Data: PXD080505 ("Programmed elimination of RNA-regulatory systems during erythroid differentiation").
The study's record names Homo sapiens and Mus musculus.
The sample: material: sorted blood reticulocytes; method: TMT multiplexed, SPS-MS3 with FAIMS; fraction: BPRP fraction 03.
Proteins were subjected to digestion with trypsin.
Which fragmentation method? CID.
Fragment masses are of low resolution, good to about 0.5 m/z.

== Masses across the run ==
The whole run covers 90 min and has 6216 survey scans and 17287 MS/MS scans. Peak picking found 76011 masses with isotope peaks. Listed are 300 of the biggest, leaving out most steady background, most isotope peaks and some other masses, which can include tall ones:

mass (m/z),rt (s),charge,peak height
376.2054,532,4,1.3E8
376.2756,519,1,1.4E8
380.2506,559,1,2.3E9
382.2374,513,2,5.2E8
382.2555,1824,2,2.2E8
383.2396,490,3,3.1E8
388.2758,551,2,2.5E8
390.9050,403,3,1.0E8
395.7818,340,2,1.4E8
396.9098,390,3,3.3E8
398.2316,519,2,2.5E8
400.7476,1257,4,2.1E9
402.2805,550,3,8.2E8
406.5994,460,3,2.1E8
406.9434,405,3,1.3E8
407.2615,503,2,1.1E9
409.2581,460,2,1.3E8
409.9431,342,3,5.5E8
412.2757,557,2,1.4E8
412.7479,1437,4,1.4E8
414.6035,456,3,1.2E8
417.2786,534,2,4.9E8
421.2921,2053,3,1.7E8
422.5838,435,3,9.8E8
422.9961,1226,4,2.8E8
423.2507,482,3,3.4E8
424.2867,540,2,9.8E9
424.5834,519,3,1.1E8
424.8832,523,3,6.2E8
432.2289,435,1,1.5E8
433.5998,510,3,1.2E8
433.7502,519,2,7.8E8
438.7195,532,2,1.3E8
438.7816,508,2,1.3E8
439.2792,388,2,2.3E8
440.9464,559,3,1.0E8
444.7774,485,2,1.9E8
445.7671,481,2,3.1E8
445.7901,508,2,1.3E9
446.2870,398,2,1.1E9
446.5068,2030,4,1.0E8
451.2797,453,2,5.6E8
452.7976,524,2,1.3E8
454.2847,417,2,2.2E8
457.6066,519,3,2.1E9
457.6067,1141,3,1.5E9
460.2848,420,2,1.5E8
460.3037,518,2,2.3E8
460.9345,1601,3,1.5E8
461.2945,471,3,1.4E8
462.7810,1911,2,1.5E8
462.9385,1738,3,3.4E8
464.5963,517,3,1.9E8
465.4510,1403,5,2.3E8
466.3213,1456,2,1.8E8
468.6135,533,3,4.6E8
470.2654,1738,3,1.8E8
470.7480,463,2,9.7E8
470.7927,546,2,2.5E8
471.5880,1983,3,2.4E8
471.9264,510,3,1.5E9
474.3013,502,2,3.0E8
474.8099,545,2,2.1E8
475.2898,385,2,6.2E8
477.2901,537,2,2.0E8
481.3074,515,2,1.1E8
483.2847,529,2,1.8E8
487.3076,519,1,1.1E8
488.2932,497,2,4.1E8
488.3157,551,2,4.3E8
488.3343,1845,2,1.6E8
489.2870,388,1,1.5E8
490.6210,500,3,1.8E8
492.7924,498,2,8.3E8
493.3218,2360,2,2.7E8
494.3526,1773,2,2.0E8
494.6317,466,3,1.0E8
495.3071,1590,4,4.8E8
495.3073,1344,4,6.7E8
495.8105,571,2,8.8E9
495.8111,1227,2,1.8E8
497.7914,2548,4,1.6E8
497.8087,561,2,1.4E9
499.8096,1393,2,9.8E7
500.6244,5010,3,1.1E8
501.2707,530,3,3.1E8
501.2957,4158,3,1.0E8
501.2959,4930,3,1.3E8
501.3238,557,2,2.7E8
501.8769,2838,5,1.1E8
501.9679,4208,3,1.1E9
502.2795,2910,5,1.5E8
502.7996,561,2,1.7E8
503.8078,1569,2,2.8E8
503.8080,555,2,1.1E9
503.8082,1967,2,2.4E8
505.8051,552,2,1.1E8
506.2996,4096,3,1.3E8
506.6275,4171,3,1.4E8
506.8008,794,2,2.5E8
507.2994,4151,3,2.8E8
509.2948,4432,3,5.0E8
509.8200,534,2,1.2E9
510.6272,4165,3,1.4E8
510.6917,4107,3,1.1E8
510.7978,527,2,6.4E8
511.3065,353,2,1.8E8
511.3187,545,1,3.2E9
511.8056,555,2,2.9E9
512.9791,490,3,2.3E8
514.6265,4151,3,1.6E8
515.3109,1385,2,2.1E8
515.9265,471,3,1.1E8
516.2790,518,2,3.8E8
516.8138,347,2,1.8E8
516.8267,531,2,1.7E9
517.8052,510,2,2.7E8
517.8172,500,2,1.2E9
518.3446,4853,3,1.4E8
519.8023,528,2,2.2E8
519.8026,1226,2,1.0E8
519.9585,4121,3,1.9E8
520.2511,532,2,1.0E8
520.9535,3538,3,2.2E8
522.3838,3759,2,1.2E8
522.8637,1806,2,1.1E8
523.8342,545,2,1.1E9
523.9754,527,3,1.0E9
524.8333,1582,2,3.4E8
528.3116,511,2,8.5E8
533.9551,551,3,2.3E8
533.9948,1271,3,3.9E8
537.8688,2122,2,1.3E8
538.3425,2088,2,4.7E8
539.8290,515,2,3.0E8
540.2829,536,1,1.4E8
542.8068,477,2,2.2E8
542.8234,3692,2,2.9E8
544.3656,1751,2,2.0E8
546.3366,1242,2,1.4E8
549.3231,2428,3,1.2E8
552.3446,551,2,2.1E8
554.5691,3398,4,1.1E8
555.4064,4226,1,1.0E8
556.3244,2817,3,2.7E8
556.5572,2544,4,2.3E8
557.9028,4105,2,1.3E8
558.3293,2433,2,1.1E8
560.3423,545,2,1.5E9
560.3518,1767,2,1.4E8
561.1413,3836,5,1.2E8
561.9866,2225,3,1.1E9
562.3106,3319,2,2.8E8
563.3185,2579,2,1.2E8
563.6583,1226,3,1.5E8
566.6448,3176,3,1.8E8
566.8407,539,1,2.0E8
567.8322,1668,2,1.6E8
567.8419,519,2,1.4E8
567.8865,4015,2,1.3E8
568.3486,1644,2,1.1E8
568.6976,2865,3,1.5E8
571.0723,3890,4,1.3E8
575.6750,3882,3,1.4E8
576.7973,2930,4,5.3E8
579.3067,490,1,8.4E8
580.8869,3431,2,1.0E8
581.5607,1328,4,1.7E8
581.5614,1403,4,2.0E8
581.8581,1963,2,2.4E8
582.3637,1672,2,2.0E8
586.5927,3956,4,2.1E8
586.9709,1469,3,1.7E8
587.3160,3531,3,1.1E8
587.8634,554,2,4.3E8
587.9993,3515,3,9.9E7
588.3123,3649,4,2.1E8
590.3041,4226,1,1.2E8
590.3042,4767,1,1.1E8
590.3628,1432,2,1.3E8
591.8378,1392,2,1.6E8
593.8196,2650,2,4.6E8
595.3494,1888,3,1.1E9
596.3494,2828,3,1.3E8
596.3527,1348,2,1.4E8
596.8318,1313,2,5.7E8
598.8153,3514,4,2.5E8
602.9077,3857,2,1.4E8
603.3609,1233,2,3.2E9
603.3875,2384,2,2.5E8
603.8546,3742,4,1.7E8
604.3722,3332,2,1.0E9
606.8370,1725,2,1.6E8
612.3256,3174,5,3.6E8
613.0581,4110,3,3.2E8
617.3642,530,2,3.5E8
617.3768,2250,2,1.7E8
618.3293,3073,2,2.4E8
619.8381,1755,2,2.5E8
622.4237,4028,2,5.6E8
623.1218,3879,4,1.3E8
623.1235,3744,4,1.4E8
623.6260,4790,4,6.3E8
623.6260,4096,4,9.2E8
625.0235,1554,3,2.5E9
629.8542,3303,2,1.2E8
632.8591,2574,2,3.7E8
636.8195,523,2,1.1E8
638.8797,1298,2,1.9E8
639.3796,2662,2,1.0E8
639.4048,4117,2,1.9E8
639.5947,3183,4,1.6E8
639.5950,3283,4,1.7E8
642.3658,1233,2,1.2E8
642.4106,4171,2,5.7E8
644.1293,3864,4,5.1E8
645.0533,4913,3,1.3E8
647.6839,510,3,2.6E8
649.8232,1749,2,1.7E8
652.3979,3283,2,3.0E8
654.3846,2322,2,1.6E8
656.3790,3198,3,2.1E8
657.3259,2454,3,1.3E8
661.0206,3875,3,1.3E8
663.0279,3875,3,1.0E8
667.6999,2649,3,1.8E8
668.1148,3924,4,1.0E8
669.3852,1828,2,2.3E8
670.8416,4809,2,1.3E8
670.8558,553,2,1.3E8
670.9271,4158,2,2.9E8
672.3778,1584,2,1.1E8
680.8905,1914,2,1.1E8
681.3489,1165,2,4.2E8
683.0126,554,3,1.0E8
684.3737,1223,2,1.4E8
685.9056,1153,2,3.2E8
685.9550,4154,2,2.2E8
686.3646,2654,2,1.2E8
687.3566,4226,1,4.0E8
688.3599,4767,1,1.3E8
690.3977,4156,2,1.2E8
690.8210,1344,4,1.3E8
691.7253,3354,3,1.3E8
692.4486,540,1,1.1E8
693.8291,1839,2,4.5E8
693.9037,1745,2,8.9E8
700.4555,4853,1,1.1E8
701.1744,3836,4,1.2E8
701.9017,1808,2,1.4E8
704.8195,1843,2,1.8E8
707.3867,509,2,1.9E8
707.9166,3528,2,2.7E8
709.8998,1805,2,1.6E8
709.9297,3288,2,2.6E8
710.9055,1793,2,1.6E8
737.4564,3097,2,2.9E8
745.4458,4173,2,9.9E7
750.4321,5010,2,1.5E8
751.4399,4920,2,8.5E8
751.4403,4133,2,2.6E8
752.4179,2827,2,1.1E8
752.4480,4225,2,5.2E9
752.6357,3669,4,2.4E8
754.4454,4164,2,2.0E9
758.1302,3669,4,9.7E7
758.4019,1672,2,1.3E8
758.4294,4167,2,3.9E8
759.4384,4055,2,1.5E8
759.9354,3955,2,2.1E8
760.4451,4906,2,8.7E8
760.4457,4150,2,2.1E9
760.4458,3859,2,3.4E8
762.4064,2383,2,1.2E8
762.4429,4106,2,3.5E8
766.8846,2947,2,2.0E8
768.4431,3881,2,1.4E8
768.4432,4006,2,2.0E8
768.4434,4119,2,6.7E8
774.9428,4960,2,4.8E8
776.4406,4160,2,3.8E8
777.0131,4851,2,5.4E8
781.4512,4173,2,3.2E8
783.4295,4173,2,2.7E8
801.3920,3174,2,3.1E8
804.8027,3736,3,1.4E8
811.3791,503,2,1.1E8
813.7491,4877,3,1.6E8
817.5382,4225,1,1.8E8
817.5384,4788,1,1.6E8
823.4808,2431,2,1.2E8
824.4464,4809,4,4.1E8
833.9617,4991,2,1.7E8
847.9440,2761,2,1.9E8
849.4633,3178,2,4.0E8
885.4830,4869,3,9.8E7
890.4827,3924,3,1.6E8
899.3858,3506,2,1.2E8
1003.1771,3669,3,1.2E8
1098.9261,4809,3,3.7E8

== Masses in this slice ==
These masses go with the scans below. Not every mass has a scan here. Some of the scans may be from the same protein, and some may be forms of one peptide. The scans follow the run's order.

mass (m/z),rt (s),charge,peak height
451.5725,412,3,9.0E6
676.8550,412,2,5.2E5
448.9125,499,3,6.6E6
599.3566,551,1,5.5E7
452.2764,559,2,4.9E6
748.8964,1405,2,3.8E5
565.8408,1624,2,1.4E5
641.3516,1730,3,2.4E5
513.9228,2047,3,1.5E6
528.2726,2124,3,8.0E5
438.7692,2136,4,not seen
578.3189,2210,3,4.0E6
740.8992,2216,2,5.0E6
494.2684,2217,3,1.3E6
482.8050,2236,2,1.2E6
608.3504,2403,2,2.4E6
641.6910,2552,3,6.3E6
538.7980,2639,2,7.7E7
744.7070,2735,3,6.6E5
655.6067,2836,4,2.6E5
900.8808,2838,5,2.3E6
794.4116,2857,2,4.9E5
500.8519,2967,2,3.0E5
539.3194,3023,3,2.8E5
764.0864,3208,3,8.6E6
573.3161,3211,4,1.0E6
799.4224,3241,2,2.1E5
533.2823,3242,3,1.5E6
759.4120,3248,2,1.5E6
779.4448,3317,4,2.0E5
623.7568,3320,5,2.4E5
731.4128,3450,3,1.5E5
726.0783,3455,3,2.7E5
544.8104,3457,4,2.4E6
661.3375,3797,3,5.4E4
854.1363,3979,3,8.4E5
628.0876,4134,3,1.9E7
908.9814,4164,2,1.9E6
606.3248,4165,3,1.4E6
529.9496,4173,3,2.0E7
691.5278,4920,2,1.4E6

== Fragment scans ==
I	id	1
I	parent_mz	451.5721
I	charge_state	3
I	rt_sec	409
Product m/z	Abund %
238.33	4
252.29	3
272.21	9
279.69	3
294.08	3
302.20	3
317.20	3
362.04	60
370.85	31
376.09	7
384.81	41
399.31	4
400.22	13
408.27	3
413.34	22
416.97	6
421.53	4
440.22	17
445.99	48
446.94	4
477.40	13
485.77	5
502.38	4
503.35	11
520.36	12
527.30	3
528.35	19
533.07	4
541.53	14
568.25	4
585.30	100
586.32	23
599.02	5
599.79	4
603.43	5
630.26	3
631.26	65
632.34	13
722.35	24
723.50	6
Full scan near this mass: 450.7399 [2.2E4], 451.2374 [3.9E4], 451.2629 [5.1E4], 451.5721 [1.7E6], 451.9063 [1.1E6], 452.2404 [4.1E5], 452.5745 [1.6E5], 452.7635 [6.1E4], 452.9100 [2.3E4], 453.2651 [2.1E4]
Peptide call: (+229.16)-SWQHGQQPR
Estimated confidence: high
Source protein: Optineurin (Optn, Q8K3K8)
Peak assignments:
* 272.21 = y2
* 317.20 = b1
* 362.04 = y6^2
* 384.81 = b4^2
* 400.22 = y3
* 413.34 = b5^2
* 477.40 = b6^2
* 503.35 = b2
* 528.35 = y4
* 541.53 = b7^2
* 568.25 = y5-NH3
* 585.30 = y5
* 586.32 = y5 M+1
* 603.43 = a3
* 631.26 = b3
* 632.34 = b3 M+1
* 722.35 = y6
* 723.50 = y6 M+1

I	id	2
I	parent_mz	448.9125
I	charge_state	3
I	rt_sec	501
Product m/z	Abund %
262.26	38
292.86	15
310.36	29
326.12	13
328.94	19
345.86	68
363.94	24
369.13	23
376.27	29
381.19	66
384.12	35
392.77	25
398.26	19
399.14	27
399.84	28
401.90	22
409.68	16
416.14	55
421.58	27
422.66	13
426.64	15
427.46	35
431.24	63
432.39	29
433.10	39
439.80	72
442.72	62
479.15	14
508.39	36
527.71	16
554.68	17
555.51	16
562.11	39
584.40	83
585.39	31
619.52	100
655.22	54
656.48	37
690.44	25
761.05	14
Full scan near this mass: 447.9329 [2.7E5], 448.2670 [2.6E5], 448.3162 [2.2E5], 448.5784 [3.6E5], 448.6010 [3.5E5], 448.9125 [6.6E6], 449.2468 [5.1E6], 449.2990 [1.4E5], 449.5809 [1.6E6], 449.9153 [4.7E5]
Peptide call: (+229.16)-VSPAAAGYHSR
Estimated confidence: high
Source protein: TRAF-type zinc finger domain-containing protein 1 (Trafd1, Q3UDK1)
Peak assignments:
* 262.26 = y2
* 310.36 = y5^2
* 345.86 = y6^2
* 363.94 = b6^2
* 381.19 = y7^2
* 398.26 = b2-H2O
* 399.14 = y3
* 416.14 = b2
* 562.11 = y4
* 584.40 = b4
* 585.39 = b4 M+1
* 655.22 = b5
* 690.44 = y6

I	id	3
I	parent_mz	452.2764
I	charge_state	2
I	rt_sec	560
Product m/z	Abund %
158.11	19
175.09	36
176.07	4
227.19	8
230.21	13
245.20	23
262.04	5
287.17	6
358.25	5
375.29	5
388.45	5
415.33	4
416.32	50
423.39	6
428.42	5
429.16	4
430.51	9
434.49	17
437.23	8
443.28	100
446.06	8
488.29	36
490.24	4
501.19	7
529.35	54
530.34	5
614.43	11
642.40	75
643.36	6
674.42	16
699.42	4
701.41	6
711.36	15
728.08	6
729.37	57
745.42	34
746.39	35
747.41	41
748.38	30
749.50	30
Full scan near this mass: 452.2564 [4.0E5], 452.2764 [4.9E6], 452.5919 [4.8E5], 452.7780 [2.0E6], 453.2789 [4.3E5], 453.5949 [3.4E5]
Peptide call: no confident match

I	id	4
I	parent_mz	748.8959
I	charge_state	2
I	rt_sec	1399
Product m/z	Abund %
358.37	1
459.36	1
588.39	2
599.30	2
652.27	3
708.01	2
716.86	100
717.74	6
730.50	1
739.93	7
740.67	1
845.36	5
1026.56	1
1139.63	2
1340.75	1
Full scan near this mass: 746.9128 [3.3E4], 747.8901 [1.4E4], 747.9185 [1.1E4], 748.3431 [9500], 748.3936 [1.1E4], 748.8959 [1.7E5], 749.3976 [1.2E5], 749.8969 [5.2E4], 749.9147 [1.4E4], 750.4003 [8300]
Peptide call: (+229.16)-QLQMDEM(+15.99)K(+229.16)
Estimated confidence: fairly high
Source protein: Optineurin (Optn, Q8K3K8)
Peak assignments:
* 652.27 = y3
* 730.50 = b4
* 739.93 = prec-H2O^2
* 845.36 = b5

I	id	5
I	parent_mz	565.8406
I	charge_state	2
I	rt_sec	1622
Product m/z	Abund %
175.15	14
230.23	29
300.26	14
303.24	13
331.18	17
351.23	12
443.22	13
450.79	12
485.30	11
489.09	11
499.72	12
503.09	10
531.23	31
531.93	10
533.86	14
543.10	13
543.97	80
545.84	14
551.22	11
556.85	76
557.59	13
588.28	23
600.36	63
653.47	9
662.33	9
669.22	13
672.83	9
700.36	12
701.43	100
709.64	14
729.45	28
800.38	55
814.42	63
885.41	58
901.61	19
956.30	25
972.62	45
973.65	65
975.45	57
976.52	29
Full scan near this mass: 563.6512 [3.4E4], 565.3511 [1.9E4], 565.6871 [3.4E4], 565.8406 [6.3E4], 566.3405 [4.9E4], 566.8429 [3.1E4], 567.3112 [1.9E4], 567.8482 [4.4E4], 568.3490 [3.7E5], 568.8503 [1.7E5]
Peptide call: (+229.16)-TAEGILAAR
Estimated confidence: high
Source protein: C2 domain-containing protein 3 (C2cd3, Q52KB6)
Peak assignments:
* 175.15 = y1
* 303.24 = a1
* 331.18 = b1
* 503.09 = a3
* 531.23 = b3
* 543.10 = y5
* 556.85 = prec-H2O^2
* 588.28 = b4
* 600.36 = y6
* 701.43 = b5
* 729.45 = y7
* 800.38 = y8
* 814.42 = b6
* 885.41 = b7

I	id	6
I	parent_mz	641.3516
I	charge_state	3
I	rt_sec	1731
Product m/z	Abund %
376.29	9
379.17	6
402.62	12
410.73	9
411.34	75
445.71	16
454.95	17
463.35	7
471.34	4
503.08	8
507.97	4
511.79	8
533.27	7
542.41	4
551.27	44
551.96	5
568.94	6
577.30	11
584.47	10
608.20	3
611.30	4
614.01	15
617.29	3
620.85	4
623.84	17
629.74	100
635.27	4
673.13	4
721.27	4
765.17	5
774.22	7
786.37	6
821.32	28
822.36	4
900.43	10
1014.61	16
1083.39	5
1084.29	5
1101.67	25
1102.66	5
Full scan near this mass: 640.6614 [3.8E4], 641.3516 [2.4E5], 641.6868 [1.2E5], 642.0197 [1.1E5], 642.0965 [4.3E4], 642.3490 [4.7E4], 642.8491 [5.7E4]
Peptide call: (+229.16)-LLQTTNNSPM(+15.99)NSK(+229.16)
Estimated confidence: high
Source protein: GTP-binding protein 1 (Gtpbp1, O08582)
Peak assignments:
* 376.29 = y1
* 411.34 = y5^2
* 445.71 = y6-H2O^2
* 454.95 = y6^2
* 463.35 = y2
* 507.97 = b7^2
* 511.79 = y7^2
* 542.41 = b8-H2O^2
* 551.27 = b8^2
* 568.94 = y8^2
* 577.30 = y3
* 584.47 = b3
* 786.37 = b5
* 821.32 = y5
* 822.36 = y5 M+1
* 900.43 = b6
* 1014.61 = b7
* 1101.67 = b8
* 1102.66 = b8 M+1

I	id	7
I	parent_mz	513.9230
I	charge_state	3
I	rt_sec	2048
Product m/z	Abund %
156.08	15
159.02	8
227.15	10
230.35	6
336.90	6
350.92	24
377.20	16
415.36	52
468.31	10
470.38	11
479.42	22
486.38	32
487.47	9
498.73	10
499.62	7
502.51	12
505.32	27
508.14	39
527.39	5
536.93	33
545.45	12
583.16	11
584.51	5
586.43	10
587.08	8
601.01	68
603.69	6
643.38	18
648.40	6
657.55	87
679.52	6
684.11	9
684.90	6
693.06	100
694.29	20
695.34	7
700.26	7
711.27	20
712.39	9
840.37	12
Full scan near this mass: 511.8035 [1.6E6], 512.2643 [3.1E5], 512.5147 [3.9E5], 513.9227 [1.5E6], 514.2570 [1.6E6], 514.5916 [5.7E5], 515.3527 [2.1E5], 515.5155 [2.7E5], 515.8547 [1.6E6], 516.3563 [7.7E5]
Peptide call: (+229.16)-FHWEQDQIAH
Estimated confidence: high
Source protein: ATP-binding cassette sub-family F member 2 (Abcf2, Q99LE6)
Peak assignments:
* 156.08 = y1
* 159.02 = W immonium
* 227.15 = y2
* 350.92 = b3^2
* 377.20 = b1
* 415.36 = b4^2
* 468.31 = y4
* 470.38 = b5-H2O^2
* 479.42 = b5^2
* 486.38 = a2
* 508.14 = prec-H2O^3
* 536.93 = b6^2
* 583.16 = y5
* 601.01 = b7^2
* 648.40 = b8-H2O^2
* 657.55 = b8^2
* 693.06 = b9^2
* 700.26 = b3
* 711.27 = y6
* 712.39 = y6 M+1
* 840.37 = y7

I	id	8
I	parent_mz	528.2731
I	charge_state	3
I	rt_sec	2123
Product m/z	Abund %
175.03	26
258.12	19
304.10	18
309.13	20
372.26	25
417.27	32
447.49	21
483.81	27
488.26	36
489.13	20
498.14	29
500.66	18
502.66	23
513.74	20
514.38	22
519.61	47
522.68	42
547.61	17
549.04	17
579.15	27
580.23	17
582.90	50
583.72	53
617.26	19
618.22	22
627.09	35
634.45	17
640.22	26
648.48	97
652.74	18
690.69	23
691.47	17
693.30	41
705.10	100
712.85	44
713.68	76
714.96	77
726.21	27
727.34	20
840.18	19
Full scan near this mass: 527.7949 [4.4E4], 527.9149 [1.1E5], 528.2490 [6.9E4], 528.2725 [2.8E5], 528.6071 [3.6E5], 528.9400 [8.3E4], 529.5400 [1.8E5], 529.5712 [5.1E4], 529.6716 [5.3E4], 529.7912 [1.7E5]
Peptide call: (+229.16)-EREVFNC(+57.02)MLR
Estimated confidence: high
Source protein: CCR4-NOT transcription complex subunit 1 (Cnot1, Q6ZQ08)
Peak assignments:
* 175.03 = y1
* 258.12 = b2^2
* 372.26 = b4^2
* 498.14 = b2-NH3
* 502.66 = b6^2
* 579.15 = y4
* 582.90 = b7^2
* 648.48 = b8^2
* 693.30 = y5
* 705.10 = b9^2
* 840.18 = y6

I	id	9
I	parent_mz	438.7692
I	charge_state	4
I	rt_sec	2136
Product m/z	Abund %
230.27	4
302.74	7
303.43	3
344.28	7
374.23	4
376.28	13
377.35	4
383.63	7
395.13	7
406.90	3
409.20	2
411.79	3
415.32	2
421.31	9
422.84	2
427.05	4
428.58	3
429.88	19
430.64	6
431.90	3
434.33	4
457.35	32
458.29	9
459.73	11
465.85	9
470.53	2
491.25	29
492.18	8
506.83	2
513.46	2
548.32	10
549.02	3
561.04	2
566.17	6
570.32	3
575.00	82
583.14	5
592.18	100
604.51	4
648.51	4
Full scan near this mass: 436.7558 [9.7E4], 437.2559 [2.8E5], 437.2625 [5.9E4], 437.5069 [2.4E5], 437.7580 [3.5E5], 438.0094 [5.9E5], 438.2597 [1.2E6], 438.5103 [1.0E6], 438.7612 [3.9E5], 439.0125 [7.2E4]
Peptide call: (+229.16)-NLLSTRPHIDK(+229.16)
Estimated confidence: high
Source protein: Armadillo repeat-containing protein 8 (Armc8, Q9DBR3)
Peak assignments:
* 344.28 = b1
* 376.28 = y1
* 377.35 = y1 M+1
* 421.31 = b9^3
* 457.35 = b2
* 458.29 = b2 M+1
* 459.73 = b10^3
* 491.25 = y2
* 492.18 = y2 M+1
* 548.32 = y7^2
* 575.00 = b8^2
* 592.18 = y8^2
* 604.51 = y3
* 648.51 = y9^2

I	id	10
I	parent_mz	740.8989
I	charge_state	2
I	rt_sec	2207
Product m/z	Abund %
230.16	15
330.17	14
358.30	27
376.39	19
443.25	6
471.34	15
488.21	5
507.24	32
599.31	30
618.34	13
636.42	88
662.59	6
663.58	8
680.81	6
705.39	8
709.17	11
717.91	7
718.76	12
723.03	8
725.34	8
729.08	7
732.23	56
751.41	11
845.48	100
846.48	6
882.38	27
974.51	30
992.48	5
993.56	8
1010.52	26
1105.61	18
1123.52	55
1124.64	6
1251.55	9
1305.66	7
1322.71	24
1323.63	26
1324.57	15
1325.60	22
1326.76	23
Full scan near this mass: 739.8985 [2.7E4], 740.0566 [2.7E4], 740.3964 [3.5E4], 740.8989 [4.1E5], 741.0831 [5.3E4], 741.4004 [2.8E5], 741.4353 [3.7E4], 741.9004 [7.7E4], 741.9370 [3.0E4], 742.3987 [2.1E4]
Peptide call: (+229.16)-QLQMDEMK(+229.16)
Estimated confidence: high
Source protein: Optineurin (Optn, Q8K3K8)
Peak assignments:
* 330.17 = a1
* 358.30 = b1
* 376.39 = y1 or y4^2
* 443.25 = a2
* 471.34 = b2
* 507.24 = y2
* 599.31 = b3
* 618.34 = y3-H2O
* 636.42 = y3
* 732.23 = prec-H2O^2
* 751.41 = y4
* 845.48 = b5
* 846.48 = b5 M+1
* 882.38 = y5
* 974.51 = b6
* 992.48 = y6-H2O
* 993.56 = y6-NH3
* 1010.52 = y6
* 1105.61 = b7 or y7-H2O
* 1123.52 = y7
* 1124.64 = y7 M+1

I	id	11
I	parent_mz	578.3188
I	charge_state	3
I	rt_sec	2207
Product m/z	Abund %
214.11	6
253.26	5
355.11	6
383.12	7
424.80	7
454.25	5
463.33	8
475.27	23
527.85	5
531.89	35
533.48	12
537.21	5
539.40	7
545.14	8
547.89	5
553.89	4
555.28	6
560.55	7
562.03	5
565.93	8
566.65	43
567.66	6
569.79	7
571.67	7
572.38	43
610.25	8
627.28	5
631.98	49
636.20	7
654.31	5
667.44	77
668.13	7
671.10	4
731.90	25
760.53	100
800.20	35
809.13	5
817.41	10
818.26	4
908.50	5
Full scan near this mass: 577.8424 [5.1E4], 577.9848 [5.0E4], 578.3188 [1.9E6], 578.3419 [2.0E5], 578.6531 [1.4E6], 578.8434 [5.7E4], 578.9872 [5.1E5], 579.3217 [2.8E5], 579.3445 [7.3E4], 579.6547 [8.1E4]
Peptide call: VNGEATVLTTHFSK(+229.16)
Estimated confidence: high
Source protein: Cyclin-D1-binding protein 1 (Ccndbp1, Q3TVC7)
Peak assignments:
* 214.11 = b2
* 383.12 = b4-NH3
* 424.80 = y5^2
* 454.25 = b5-NH3
* 463.33 = y2
* 475.27 = y6^2
* 531.89 = y7^2
* 555.28 = b6-NH3
* 610.25 = y3
* 631.98 = y9^2
* 667.44 = y10^2
* 731.90 = y11^2
* 760.53 = y12^2
* 817.41 = y13^2

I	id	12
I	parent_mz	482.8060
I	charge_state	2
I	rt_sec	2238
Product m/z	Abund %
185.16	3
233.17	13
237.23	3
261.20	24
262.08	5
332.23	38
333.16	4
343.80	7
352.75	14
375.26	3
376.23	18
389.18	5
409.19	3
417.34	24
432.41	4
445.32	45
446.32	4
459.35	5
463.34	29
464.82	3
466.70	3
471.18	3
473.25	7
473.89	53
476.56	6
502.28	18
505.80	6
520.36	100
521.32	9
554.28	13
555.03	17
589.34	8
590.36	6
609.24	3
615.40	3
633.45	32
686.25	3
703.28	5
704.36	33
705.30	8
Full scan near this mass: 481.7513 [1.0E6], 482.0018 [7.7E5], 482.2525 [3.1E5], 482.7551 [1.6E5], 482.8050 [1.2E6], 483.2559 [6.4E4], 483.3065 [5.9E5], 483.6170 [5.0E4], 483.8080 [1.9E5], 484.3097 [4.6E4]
Peptide call: FLALGSK(+229.16)
Estimated confidence: high
Source protein: Protein 4.1 (Epb41, P48193) (or a close relative)
Peak assignments:
* 233.17 = a2
* 261.20 = b2
* 332.23 = b3
* 352.75 = y5^2
* 376.23 = y1
* 417.34 = a4
* 445.32 = b4
* 463.34 = y2
* 473.89 = prec-H2O^2
* 502.28 = b5
* 520.36 = y3
* 521.32 = y3 M+1
* 589.34 = b6
* 615.40 = y4-H2O
* 633.45 = y4
* 704.36 = y5
* 705.30 = y5 M+1

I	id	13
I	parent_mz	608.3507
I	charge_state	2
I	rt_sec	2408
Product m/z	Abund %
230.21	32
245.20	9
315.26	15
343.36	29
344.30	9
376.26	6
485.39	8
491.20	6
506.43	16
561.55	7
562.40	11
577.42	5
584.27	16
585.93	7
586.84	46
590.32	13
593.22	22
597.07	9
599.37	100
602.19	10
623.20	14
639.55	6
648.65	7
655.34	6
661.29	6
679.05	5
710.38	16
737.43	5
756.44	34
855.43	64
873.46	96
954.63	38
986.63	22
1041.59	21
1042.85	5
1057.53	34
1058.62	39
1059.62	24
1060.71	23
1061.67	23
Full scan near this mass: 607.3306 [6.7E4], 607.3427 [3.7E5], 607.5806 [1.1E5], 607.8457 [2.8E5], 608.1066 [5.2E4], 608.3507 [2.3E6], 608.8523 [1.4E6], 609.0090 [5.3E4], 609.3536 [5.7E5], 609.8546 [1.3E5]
Peptide call: (+229.16)-IYSYVVSR
Estimated confidence: high
Source protein: FAS-associated factor 2 (Faf2, Q3TDN2)
Peak assignments:
* 245.20 = y2-NH3
* 315.26 = a1
* 343.36 = b1
* 506.43 = b2
* 593.22 = b3
* 599.37 = prec-H2O^2
* 623.20 = y5
* 710.38 = y6
* 756.44 = b4
* 855.43 = b5
* 873.46 = y7
* 954.63 = b6
* 1041.59 = b7

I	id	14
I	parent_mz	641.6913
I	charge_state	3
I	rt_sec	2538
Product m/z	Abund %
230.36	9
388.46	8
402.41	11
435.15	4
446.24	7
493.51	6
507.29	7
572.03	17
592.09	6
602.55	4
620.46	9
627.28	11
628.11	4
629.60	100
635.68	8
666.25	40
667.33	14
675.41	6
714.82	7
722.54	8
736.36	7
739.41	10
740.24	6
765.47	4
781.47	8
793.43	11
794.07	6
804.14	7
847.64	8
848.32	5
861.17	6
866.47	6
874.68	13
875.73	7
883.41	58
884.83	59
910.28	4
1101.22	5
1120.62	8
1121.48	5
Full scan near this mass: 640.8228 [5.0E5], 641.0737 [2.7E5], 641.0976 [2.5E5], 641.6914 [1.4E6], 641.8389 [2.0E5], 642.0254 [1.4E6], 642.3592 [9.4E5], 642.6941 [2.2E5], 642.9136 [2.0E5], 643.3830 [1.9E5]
Peptide call: (+229.16)-SEK(+229.16)PLEDLTGGYR
Estimated confidence: high
Source protein: Optineurin (Optn, Q8K3K8)
Peak assignments:
* 402.41 = b3^2
* 435.15 = y4-NH3
* 446.24 = b2
* 493.51 = y11^3
* 507.29 = b5^2
* 572.03 = b6^2
* 620.46 = b7-H2O^2
* 629.60 = b7^2
* 666.25 = y6
* 667.33 = y6 M+1
* 736.36 = b9^2
* 739.41 = y11^2
* 781.47 = y7
* 793.43 = b11^2
* 804.14 = y12^2
* 883.41 = b4-NH3
* 910.28 = y8
* 1120.62 = y10
* 1121.48 = y10 M+1

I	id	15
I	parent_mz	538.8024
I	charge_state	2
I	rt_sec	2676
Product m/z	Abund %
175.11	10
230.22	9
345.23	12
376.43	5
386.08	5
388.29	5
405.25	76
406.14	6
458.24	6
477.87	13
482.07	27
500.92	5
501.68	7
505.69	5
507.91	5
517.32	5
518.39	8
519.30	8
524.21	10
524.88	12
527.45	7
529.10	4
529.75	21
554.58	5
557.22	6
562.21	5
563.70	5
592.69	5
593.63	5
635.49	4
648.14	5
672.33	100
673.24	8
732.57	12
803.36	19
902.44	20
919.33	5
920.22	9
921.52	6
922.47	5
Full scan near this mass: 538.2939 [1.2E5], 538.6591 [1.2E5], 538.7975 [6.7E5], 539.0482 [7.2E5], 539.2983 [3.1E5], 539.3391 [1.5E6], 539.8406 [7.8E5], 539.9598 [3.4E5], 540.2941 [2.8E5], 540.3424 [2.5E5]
Peptide call: (+229.16)-DLVDMVR
Estimated confidence: medium
Source protein: 5-aminolevulinate synthase, erythroid-specific, mitochondrial (Alas2, P08680), if the peptide is right
Peak assignments:
* 175.11 = y1
* 345.23 = b1
* 405.25 = y3
* 406.14 = y3 M+1
* 458.24 = b2
* 529.75 = prec-H2O^2
* 557.22 = b3
* 672.33 = b4
* 673.24 = b4 M+1
* 803.36 = b5
* 902.44 = b6

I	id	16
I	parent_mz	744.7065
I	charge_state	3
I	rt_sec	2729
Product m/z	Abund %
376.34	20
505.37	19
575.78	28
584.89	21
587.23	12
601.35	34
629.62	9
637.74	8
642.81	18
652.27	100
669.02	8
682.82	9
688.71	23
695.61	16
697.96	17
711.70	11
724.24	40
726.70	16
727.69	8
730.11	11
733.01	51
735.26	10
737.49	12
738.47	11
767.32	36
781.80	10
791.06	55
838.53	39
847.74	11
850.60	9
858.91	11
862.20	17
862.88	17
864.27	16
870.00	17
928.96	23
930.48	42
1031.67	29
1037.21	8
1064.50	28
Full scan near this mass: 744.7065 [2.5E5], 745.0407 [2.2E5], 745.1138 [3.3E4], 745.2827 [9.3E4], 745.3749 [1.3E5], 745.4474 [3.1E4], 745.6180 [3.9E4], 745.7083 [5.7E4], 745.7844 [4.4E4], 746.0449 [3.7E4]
Peptide call: (+229.16)-NMYVTPEHTYDFEK(+229.16)
Estimated confidence: high
Source protein: Ribonucleoside-diphosphate reductase large subunit (Rrm1, P07742)
Peak assignments:
* 376.34 = y1
* 505.37 = y2
* 584.89 = y7^2
* 601.35 = b8^2
* 642.81 = b9-H2O^2
* 652.27 = y3 or b9^2
* 697.96 = y9^2
* 737.49 = b4
* 767.32 = y4
* 791.06 = b11^2
* 838.53 = b5
* 928.96 = b13^2
* 930.48 = y5
* 1031.67 = y6
* 1064.50 = b7

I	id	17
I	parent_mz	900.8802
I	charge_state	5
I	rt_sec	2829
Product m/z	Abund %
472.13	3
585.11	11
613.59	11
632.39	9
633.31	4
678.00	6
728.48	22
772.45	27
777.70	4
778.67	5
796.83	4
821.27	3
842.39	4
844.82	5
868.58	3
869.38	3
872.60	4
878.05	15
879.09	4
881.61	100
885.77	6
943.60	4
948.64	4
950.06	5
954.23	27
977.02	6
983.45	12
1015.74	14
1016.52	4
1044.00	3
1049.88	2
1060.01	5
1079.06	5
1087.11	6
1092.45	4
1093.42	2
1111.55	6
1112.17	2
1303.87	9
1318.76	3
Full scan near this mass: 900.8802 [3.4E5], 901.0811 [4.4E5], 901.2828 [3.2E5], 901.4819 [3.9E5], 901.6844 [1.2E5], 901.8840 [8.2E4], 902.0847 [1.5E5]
Peptide call: (+229.16)-SLDGAAAAESTDRS(+79.97)PRPTSAPAIAQSQVTEGPGAPIK(+229.16)K(+229.16)
Estimated confidence: low
Competing matches: (+229.16)-SLDGAAAAES(+79.97)TDRSPRPTSAPAIAQSQVTEGPGAPIK(+229.16)K(+229.16) (very low)
Source protein: Protein 4.1 (Epb41, P48193), if the peptide is right
Peak assignments (best match):
* 585.11 = y7^2
* 613.59 = y8^2
* 678.00 = y9^2
* 728.48 = y10^2
* 772.45 = b14-H3PO4^2
* 881.61 = prec-H3PO4^5
* 885.77 = y13^2
* 943.60 = y4
* 954.23 = y24^3
* 1015.74 = b9 or b28^3
* 1303.87 = y22^2
* 1318.76 = b12

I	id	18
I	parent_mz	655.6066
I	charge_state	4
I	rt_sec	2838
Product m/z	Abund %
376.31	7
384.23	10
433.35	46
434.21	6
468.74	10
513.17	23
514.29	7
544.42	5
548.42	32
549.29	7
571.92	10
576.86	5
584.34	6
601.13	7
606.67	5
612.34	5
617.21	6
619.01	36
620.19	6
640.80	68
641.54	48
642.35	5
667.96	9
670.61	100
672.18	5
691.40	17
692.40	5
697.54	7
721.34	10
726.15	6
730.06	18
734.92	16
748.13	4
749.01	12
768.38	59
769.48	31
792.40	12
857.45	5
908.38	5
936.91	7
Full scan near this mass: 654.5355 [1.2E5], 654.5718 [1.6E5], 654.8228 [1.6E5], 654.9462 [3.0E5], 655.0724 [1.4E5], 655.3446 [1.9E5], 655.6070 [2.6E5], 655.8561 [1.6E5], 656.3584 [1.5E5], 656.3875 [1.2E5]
Peptide call: (+229.16)-VPSALAPASQEPPPAASAEADGK(+229.16)
Estimated confidence: high
Source protein: Dynamin-1-like protein (Dnm1l, Q8K1M6)
Peak assignments:
* 376.31 = y1
* 433.35 = y2
* 434.21 = y2 M+1
* 513.17 = b3
* 514.29 = b3 M+1
* 548.42 = y3
* 549.29 = y3 M+1
* 584.34 = b4
* 640.80 = b11^2
* 670.61 = y12^2
* 697.54 = b5
* 734.92 = y13^2
* 768.38 = b6
* 769.48 = b6 M+1

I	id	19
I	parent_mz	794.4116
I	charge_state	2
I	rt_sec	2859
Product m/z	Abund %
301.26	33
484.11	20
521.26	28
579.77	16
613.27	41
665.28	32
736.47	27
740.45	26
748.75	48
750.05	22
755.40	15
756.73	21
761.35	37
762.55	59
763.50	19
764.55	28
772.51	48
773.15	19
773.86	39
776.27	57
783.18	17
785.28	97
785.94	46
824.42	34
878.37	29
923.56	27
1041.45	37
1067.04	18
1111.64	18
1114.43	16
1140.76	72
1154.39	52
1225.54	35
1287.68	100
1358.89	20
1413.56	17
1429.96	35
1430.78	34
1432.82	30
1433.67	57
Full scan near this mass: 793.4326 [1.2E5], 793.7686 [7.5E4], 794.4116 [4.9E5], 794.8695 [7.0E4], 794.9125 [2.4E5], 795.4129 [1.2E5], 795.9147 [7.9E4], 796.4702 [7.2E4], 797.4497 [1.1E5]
Peptide call: (+229.16)-AFGC(+57.02)VGGYIASTR
Estimated confidence: high
Source protein: 5-aminolevulinate synthase, erythroid-specific, mitochondrial (Alas2, P08680)
Peak assignments:
* 301.26 = b1
* 665.28 = b4
* 736.47 = a5
* 764.55 = b5
* 785.28 = prec-H2O^2
* 824.42 = y8
* 878.37 = b7
* 923.56 = y9
* 1041.45 = b8
* 1140.76 = y11
* 1154.39 = b9
* 1225.54 = b10
* 1287.68 = y12
* 1413.56 = b12

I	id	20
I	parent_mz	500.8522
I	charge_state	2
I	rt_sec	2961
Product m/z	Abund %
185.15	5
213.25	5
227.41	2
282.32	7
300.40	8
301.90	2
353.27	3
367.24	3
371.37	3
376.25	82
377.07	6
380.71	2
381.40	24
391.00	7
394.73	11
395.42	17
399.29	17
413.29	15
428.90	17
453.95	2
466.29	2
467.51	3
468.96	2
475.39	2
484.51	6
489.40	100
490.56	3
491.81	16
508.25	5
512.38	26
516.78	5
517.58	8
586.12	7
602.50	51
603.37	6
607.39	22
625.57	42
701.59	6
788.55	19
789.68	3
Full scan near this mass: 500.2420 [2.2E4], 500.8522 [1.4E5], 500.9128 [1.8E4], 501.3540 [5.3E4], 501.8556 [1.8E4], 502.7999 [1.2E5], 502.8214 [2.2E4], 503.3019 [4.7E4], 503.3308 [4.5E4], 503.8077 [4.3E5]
Peptide call: LVSVLIK(+229.16)
Estimated confidence: fairly high
Source protein: Cyclin-D1-binding protein 1 (Ccndbp1, Q3TVC7) (or a close relative)
Peak assignments:
* 185.15 = a2
* 213.25 = b2
* 282.32 = b3-H2O
* 371.37 = a4
* 376.25 = y1
* 377.07 = y1 M+1
* 381.40 = b4-H2O
* 394.73 = y5^2
* 399.29 = b4
* 489.40 = y2
* 490.56 = y2 M+1
* 491.81 = prec-H2O^2
* 512.38 = b5
* 602.50 = y3
* 603.37 = y3 M+1
* 607.39 = b6-H2O
* 625.57 = b6
* 701.59 = y4
* 788.55 = y5
* 789.68 = y5 M+1

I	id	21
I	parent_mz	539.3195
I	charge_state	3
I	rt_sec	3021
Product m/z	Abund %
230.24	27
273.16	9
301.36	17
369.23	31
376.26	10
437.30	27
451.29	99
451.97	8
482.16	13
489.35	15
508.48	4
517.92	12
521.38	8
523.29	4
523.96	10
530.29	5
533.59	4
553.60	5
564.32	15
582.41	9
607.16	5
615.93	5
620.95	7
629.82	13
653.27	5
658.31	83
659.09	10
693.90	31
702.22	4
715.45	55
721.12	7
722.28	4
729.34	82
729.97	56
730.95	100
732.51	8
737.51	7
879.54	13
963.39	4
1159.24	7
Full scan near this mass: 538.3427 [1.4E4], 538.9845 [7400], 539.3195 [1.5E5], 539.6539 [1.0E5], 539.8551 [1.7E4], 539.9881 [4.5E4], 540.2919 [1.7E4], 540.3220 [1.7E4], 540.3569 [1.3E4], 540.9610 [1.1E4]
Peptide call: no confident match

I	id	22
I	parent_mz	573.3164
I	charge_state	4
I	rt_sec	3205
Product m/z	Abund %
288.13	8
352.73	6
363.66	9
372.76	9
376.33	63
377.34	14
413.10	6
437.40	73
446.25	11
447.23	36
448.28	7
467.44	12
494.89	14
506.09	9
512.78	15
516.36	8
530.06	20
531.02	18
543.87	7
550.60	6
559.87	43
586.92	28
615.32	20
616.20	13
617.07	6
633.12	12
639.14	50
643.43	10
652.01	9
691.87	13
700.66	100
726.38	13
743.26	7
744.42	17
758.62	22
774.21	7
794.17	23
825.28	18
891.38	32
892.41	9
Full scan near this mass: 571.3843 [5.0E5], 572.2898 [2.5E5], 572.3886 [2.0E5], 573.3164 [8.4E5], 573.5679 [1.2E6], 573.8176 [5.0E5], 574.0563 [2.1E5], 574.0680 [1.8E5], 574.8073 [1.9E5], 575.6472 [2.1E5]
Peptide call: (+229.16)-EQGVTFPAIGSQAAEQAK(+229.16)
Estimated confidence: high
Source protein: Signal transducing adapter molecule 1 (Stam, P70297)
Peak assignments:
* 288.13 = y3^2
* 352.73 = y4^2
* 376.33 = y1
* 377.34 = y1 M+1
* 447.23 = y2
* 448.28 = y2 M+1
* 516.36 = a3
* 559.87 = y9^2
* 586.92 = b9^2
* 615.32 = b10^2 or a4
* 643.43 = b4
* 652.01 = y11^2
* 700.66 = y12^2
* 726.38 = b5-H2O
* 744.42 = b5
* 758.62 = b13^2
* 774.21 = y13^2
* 794.17 = b14^2
* 891.38 = b6
* 892.41 = b6 M+1

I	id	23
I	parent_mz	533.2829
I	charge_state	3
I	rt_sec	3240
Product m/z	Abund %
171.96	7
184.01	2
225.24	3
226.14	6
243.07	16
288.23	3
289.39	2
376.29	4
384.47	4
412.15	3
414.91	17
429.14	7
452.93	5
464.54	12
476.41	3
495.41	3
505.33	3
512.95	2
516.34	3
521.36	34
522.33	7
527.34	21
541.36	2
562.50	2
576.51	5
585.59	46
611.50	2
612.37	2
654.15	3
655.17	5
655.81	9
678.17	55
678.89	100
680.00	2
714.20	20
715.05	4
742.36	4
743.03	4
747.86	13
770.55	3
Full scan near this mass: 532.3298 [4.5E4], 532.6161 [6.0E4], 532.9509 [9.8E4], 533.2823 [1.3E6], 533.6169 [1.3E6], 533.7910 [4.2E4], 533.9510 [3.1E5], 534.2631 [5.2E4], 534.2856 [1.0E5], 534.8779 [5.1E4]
Peptide call: NGAWEIVHWEK(+229.16)
Estimated confidence: high
Source protein: Phospholipid-transporting ATPase IA (Atp8a1, P70704)
Peak assignments:
* 171.96 = b2
* 226.14 = b3-NH3
* 243.07 = b3
* 376.29 = y1
* 412.15 = b4-NH3
* 414.91 = y4^2
* 429.14 = b4
* 464.54 = y5^2
* 505.33 = y2
* 527.34 = prec-H2O^3
* 585.59 = y7^2
* 678.17 = y8^2
* 714.20 = y9^2

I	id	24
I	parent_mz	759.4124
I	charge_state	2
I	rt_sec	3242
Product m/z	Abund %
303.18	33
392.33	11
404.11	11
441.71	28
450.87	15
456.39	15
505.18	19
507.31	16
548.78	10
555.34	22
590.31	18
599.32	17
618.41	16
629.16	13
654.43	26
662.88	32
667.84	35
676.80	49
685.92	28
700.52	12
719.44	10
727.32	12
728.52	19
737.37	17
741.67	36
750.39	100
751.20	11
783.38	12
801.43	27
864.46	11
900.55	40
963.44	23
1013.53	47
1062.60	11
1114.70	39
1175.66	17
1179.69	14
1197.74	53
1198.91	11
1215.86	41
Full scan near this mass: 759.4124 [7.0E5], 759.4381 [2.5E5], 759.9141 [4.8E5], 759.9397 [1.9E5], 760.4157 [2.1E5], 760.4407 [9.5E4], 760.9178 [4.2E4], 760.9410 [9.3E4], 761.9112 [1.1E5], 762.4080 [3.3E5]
Peptide call: (+229.16)-VNGEATVLTTHF
Estimated confidence: high
Source protein: Cyclin-D1-binding protein 1 (Ccndbp1, Q3TVC7)
Peak assignments:
* 303.18 = y2
* 404.11 = y3
* 505.18 = y4
* 618.41 = y5
* 700.52 = b5
* 750.39 = prec-H2O^2
* 783.38 = b6-H2O
* 801.43 = b6
* 900.55 = b7
* 1013.53 = b8
* 1114.70 = b9
* 1197.74 = b10-H2O
* 1198.91 = b10-H2O M+1
* 1215.86 = b10

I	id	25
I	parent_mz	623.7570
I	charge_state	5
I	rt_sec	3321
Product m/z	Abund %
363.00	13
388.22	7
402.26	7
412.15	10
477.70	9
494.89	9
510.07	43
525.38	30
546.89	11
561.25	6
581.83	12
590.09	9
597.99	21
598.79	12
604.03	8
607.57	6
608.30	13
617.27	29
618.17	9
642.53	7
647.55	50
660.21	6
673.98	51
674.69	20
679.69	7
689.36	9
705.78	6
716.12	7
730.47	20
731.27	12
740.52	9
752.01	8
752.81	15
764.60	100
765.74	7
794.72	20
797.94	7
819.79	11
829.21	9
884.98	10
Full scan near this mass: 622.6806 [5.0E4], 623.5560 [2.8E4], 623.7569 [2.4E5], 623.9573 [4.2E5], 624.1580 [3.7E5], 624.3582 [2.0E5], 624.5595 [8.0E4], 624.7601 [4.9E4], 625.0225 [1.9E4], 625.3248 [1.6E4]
Peptide call: (+229.16)-HK(+229.16)PLDIALLQPHVVAQNTQEVQR, carrying a sodium ion in place of a proton (+21.982 Da) at an undetermined site
Estimated confidence: fairly high
Source protein: Ubiquitin-like modifier-activating enzyme 7 (Uba7, Q9DBK7)
Peak assignments:
* 363.00 = b2^2
* 402.26 = y3
* 477.70 = y12^3
* 510.07 = y13^3
* 525.38 = b5^2
* 581.83 = b6^2
* 597.99 = y10^2
* 647.55 = y11^2
* 673.98 = b8^2
* 716.12 = y12^2
* 730.47 = b9^2
* 764.60 = y13^2
* 794.72 = b10^2
* 797.94 = y21^3
* 884.98 = y15^2

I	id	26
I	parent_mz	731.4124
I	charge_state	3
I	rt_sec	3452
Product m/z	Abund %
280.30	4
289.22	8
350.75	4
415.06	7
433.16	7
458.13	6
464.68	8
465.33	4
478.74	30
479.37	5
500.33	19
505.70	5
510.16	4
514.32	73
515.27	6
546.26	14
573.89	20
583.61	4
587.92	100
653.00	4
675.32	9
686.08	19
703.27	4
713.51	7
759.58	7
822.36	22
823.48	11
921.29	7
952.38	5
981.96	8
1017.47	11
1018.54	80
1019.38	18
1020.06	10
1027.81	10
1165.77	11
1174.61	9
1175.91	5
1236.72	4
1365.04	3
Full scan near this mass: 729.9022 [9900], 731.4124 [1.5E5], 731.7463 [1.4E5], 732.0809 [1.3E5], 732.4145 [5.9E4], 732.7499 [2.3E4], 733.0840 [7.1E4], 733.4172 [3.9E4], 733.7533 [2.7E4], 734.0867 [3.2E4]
Peptide call: (+229.16)-K(+229.16)IQQAFPVFEGAEGGR
Estimated confidence: high
Source protein: IgE-binding protein (Iap, P03975)
Peak assignments:
* 289.22 = y3
* 350.75 = b2^2
* 415.06 = b3^2
* 478.74 = b4^2
* 510.16 = y10^2
* 514.32 = b5^2
* 546.26 = y6
* 583.61 = y11^2
* 587.92 = b6^2
* 675.32 = y7
* 686.08 = b8^2
* 759.58 = b9^2
* 822.36 = y8
* 823.48 = y8 M+1
* 921.29 = y9
* 1018.54 = y10
* 1019.38 = y10 M+1
* 1027.81 = b5
* 1165.77 = y11
* 1174.61 = b6
* 1236.72 = y12

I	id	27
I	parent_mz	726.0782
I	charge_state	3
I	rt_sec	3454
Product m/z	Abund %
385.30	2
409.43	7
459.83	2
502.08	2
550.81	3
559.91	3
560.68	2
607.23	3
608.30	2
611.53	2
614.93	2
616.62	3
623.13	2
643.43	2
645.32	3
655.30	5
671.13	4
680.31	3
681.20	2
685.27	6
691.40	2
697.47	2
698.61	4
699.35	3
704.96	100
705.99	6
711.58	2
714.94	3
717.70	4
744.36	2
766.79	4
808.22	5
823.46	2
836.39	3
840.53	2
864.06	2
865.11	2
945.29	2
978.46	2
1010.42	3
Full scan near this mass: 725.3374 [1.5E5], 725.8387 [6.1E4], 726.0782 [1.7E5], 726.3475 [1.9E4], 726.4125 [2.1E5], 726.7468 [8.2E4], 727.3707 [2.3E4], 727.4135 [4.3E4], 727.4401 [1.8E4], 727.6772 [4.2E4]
Peptide call: (+229.16)-DK(+229.16)DTLSIHYLM(+15.99)LPR
Estimated confidence: high
Source protein: Isoleucine--tRNA ligase, cytoplasmic (Iars1, Q8BU30)
Peak assignments:
* 385.30 = y3
* 645.32 = y5

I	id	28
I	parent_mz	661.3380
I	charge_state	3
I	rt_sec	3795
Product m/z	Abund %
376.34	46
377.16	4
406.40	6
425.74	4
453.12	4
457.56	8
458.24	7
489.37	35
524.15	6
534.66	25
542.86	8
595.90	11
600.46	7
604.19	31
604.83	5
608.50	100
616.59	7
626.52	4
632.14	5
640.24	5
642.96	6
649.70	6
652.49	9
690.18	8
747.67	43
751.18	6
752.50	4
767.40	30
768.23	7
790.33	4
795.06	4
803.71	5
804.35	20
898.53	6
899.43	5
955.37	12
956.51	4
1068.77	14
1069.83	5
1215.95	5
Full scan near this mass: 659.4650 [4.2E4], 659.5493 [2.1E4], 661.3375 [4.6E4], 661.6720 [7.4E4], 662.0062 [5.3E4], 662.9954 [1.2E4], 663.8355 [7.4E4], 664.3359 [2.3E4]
Peptide call: (+229.16)-YEDNFGLM(+15.99)YDLK(+229.16)
Estimated confidence: high
Source protein: Histidine--tRNA ligase, mitochondrial (Hars2, Q99KK9)
Peak assignments:
* 376.34 = y1
* 377.16 = y1 M+1
* 457.56 = y5^2
* 489.37 = y2
* 534.66 = b7^2
* 542.86 = y7^2
* 604.19 = y3
* 608.50 = b8^2
* 616.59 = y8^2
* 690.18 = b9^2
* 747.67 = b10^2
* 751.18 = b4
* 767.40 = y4
* 768.23 = y4 M+1
* 804.35 = b11^2
* 898.53 = b5
* 955.37 = b6
* 956.51 = b6 M+1
* 1068.77 = b7
* 1069.83 = b7 M+1

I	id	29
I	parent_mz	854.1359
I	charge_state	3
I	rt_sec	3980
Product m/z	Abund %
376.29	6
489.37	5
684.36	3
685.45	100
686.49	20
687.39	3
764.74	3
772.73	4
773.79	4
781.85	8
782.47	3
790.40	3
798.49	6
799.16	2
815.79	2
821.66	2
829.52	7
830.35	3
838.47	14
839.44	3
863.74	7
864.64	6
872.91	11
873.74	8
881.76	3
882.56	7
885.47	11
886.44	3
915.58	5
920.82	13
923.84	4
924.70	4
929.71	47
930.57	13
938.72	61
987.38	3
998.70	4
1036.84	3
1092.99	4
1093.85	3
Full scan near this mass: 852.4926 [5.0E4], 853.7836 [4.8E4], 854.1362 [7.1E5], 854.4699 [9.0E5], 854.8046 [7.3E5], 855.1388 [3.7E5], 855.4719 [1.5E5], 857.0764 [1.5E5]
Peptide call: NLPAHGGQNQLDTSEISLPVLK(+229.16)
Estimated confidence: fairly high
Source protein: PAS domain-containing serine/threonine-protein kinase (Pask, Q8CEE6)
Peak assignments:
* 376.29 = y1
* 489.37 = y2
* 685.45 = y4
* 686.49 = y4 M+1
* 781.85 = b15^2
* 798.49 = y5
* 838.47 = b16^2
* 872.91 = b17-H2O^2
* 885.47 = y6
* 886.44 = y6 M+1
* 929.71 = b18-H2O^2
* 938.72 = b18^2
* 998.70 = y7
* 1092.99 = b21^2

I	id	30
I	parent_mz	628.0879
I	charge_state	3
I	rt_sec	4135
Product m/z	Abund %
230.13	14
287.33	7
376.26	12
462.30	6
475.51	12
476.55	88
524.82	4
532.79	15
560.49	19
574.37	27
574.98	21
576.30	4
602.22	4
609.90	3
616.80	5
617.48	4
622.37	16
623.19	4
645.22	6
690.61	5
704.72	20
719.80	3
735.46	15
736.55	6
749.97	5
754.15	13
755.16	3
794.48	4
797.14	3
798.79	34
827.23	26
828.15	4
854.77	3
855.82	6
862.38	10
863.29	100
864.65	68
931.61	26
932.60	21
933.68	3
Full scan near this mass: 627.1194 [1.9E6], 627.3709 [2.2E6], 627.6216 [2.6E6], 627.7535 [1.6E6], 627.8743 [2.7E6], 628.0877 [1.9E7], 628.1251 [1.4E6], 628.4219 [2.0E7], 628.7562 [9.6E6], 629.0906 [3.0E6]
Peptide call: (+229.16)-GPPLK(+229.16)PVLFVK(+229.16)
Estimated confidence: high
Source protein: Ubiquitin-like modifier-activating enzyme 7 (Uba7, Q9DBK7)
Peak assignments:
* 287.33 = b1
* 376.26 = y1
* 475.51 = y2
* 476.55 = b5^2
* 524.82 = b6^2
* 532.79 = y10^3
* 574.37 = b7^2
* 576.30 = b4-H2O
* 622.37 = y3
* 623.19 = y3 M+1
* 645.22 = y7^2
* 704.72 = b9^2
* 735.46 = y4
* 736.55 = y4 M+1
* 749.97 = y9^2
* 754.15 = b10^2
* 798.79 = y10^2
* 931.61 = y6

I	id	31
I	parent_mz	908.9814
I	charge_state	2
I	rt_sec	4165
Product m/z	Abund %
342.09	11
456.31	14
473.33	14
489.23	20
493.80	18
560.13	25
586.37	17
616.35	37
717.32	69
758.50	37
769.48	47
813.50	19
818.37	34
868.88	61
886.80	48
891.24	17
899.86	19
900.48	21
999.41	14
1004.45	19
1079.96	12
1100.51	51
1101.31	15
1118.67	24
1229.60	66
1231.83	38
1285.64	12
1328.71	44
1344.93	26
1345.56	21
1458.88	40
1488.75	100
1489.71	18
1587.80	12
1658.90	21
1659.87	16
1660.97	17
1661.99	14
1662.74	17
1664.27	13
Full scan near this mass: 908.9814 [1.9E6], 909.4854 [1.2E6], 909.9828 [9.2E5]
Peptide call: (+229.16)-VC(+57.02)VETWNLLNPSR
Estimated confidence: high
Source protein: Eukaryotic elongation factor 2 kinase (Eef2k, O08796)
Peak assignments:
* 342.09 = y3-NH3
* 456.31 = y4-NH3
* 473.33 = y4
* 489.23 = b2
* 586.37 = y5
* 717.32 = b4
* 813.50 = y7
* 818.37 = b5
* 899.86 = prec-H2O^2
* 999.41 = y8
* 1004.45 = b6
* 1100.51 = y9
* 1101.31 = y9 M+1
* 1118.67 = b7
* 1229.60 = y10
* 1231.83 = b8
* 1328.71 = y11
* 1344.93 = b9
* 1458.88 = b10
* 1488.75 = y12
* 1489.71 = y12 M+1

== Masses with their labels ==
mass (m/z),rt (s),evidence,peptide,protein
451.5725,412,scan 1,(+229.16)-SWQHGQQPR,Optn
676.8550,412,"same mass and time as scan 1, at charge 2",(+229.16)-SWQHGQQPR,Optn
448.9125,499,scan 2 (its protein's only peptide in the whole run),(+229.16)-VSPAAAGYHSR,Trafd1 (rests on one peptide)
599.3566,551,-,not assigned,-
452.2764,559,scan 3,not assigned,-
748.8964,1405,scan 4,(+229.16)-QLQMDEM(+15.99)K(+229.16),Optn
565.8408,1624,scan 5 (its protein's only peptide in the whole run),(+229.16)-TAEGILAAR,C2cd3 (rests on one peptide)
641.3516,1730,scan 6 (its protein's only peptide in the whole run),(+229.16)-LLQTTNNSPM(+15.99)NSK(+229.16),Gtpbp1 (rests on one peptide)
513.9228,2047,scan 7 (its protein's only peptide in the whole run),(+229.16)-FHWEQDQIAH,Abcf2 (rests on one peptide)
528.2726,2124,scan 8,(+229.16)-EREVFNC(+57.02)MLR,Cnot1
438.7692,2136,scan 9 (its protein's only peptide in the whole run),(+229.16)-NLLSTRPHIDK(+229.16),Armc8 (rests on one peptide)
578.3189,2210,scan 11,VNGEATVLTTHFSK(+229.16),Ccndbp1
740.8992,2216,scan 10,(+229.16)-QLQMDEMK(+229.16),Optn
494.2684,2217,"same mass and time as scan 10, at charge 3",(+229.16)-QLQMDEMK(+229.16),Optn
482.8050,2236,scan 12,FLALGSK(+229.16),Epb41 (or a close relative)
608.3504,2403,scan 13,(+229.16)-IYSYVVSR,Faf2
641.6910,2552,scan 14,(+229.16)-SEK(+229.16)PLEDLTGGYR,Optn
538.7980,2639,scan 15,(+229.16)-DLVDMVR (uncertain),"Alas2, if the peptide is right"
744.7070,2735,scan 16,(+229.16)-NMYVTPEHTYDFEK(+229.16),Rrm1
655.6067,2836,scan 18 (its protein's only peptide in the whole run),(+229.16)-VPSALAPASQEPPPAASAEADGK(+229.16),Dnm1l (rests on one peptide)
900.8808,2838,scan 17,(+229.16)-SLDGAAAAESTDRS(+79.97)PRPTSAPAIAQSQVTEGPGAPIK(+229.16)K(+229.16) (uncertain),"Epb41, if the peptide is right"
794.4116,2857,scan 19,(+229.16)-AFGC(+57.02)VGGYIASTR,Alas2
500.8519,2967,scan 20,LVSVLIK(+229.16),Ccndbp1 (or a close relative)
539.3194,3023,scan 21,not assigned,-
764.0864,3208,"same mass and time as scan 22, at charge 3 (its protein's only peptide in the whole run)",(+229.16)-EQGVTFPAIGSQAAEQAK(+229.16),Stam (rests on one peptide)
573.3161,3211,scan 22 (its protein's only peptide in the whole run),(+229.16)-EQGVTFPAIGSQAAEQAK(+229.16),Stam (rests on one peptide)
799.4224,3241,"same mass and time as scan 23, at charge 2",NGAWEIVHWEK(+229.16),Atp8a1
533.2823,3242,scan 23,NGAWEIVHWEK(+229.16),Atp8a1
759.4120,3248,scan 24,(+229.16)-VNGEATVLTTHF,Ccndbp1
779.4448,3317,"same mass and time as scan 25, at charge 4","(+229.16)-HK(+229.16)PLDIALLQPHVVAQNTQEVQR, carrying a sodium ion in place of a proton (+21.982 Da) at an undetermined site",Uba7
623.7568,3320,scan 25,(+229.16)-HK(+229.16)PLDIALLQPHVVAQNTQEVQR + a sodium ion in place of a proton (+21.982 Da) (site open),Uba7
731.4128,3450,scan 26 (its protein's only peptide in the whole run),(+229.16)-K(+229.16)IQQAFPVFEGAEGGR,Iap (rests on one peptide)
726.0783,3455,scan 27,(+229.16)-DK(+229.16)DTLSIHYLM(+15.99)LPR,Iars1
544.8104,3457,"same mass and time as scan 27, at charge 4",(+229.16)-DK(+229.16)DTLSIHYLM(+15.99)LPR,Iars1
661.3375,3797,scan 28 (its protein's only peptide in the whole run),(+229.16)-YEDNFGLM(+15.99)YDLK(+229.16),Hars2 (rests on one peptide)
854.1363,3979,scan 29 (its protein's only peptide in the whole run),NLPAHGGQNQLDTSEISLPVLK(+229.16),Pask (rests on one peptide)
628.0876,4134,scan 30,(+229.16)-GPPLK(+229.16)PVLFVK(+229.16),Uba7
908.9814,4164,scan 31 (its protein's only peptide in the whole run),(+229.16)-VC(+57.02)VETWNLLNPSR,Eef2k (rests on one peptide)
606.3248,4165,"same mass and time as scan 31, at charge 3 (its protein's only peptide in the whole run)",(+229.16)-VC(+57.02)VETWNLLNPSR,Eef2k (rests on one peptide)
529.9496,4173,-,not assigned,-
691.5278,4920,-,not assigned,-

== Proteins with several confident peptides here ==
- Scans 1, 4, 10 and 14: 3 peptides of Optineurin (Optn, Q8K3K8). These scans cover residues 118-130, 444-451 and 547-555 of its 584 residues.
- Scans 11, 20 and 24: 3 peptides of Cyclin-D1-binding protein 1 (Ccndbp1, Q3TVC7). These scans cover residues 60-73 and 307-313 of its 356 residues. 1 of the peptides could also come from a close relative.
- Scans 25 and 30: 2 peptides of Ubiquitin-like modifier-activating enzyme 7 (Uba7, Q9DBK7). These scans cover residues 255-277 and 765-775 of its 977 residues.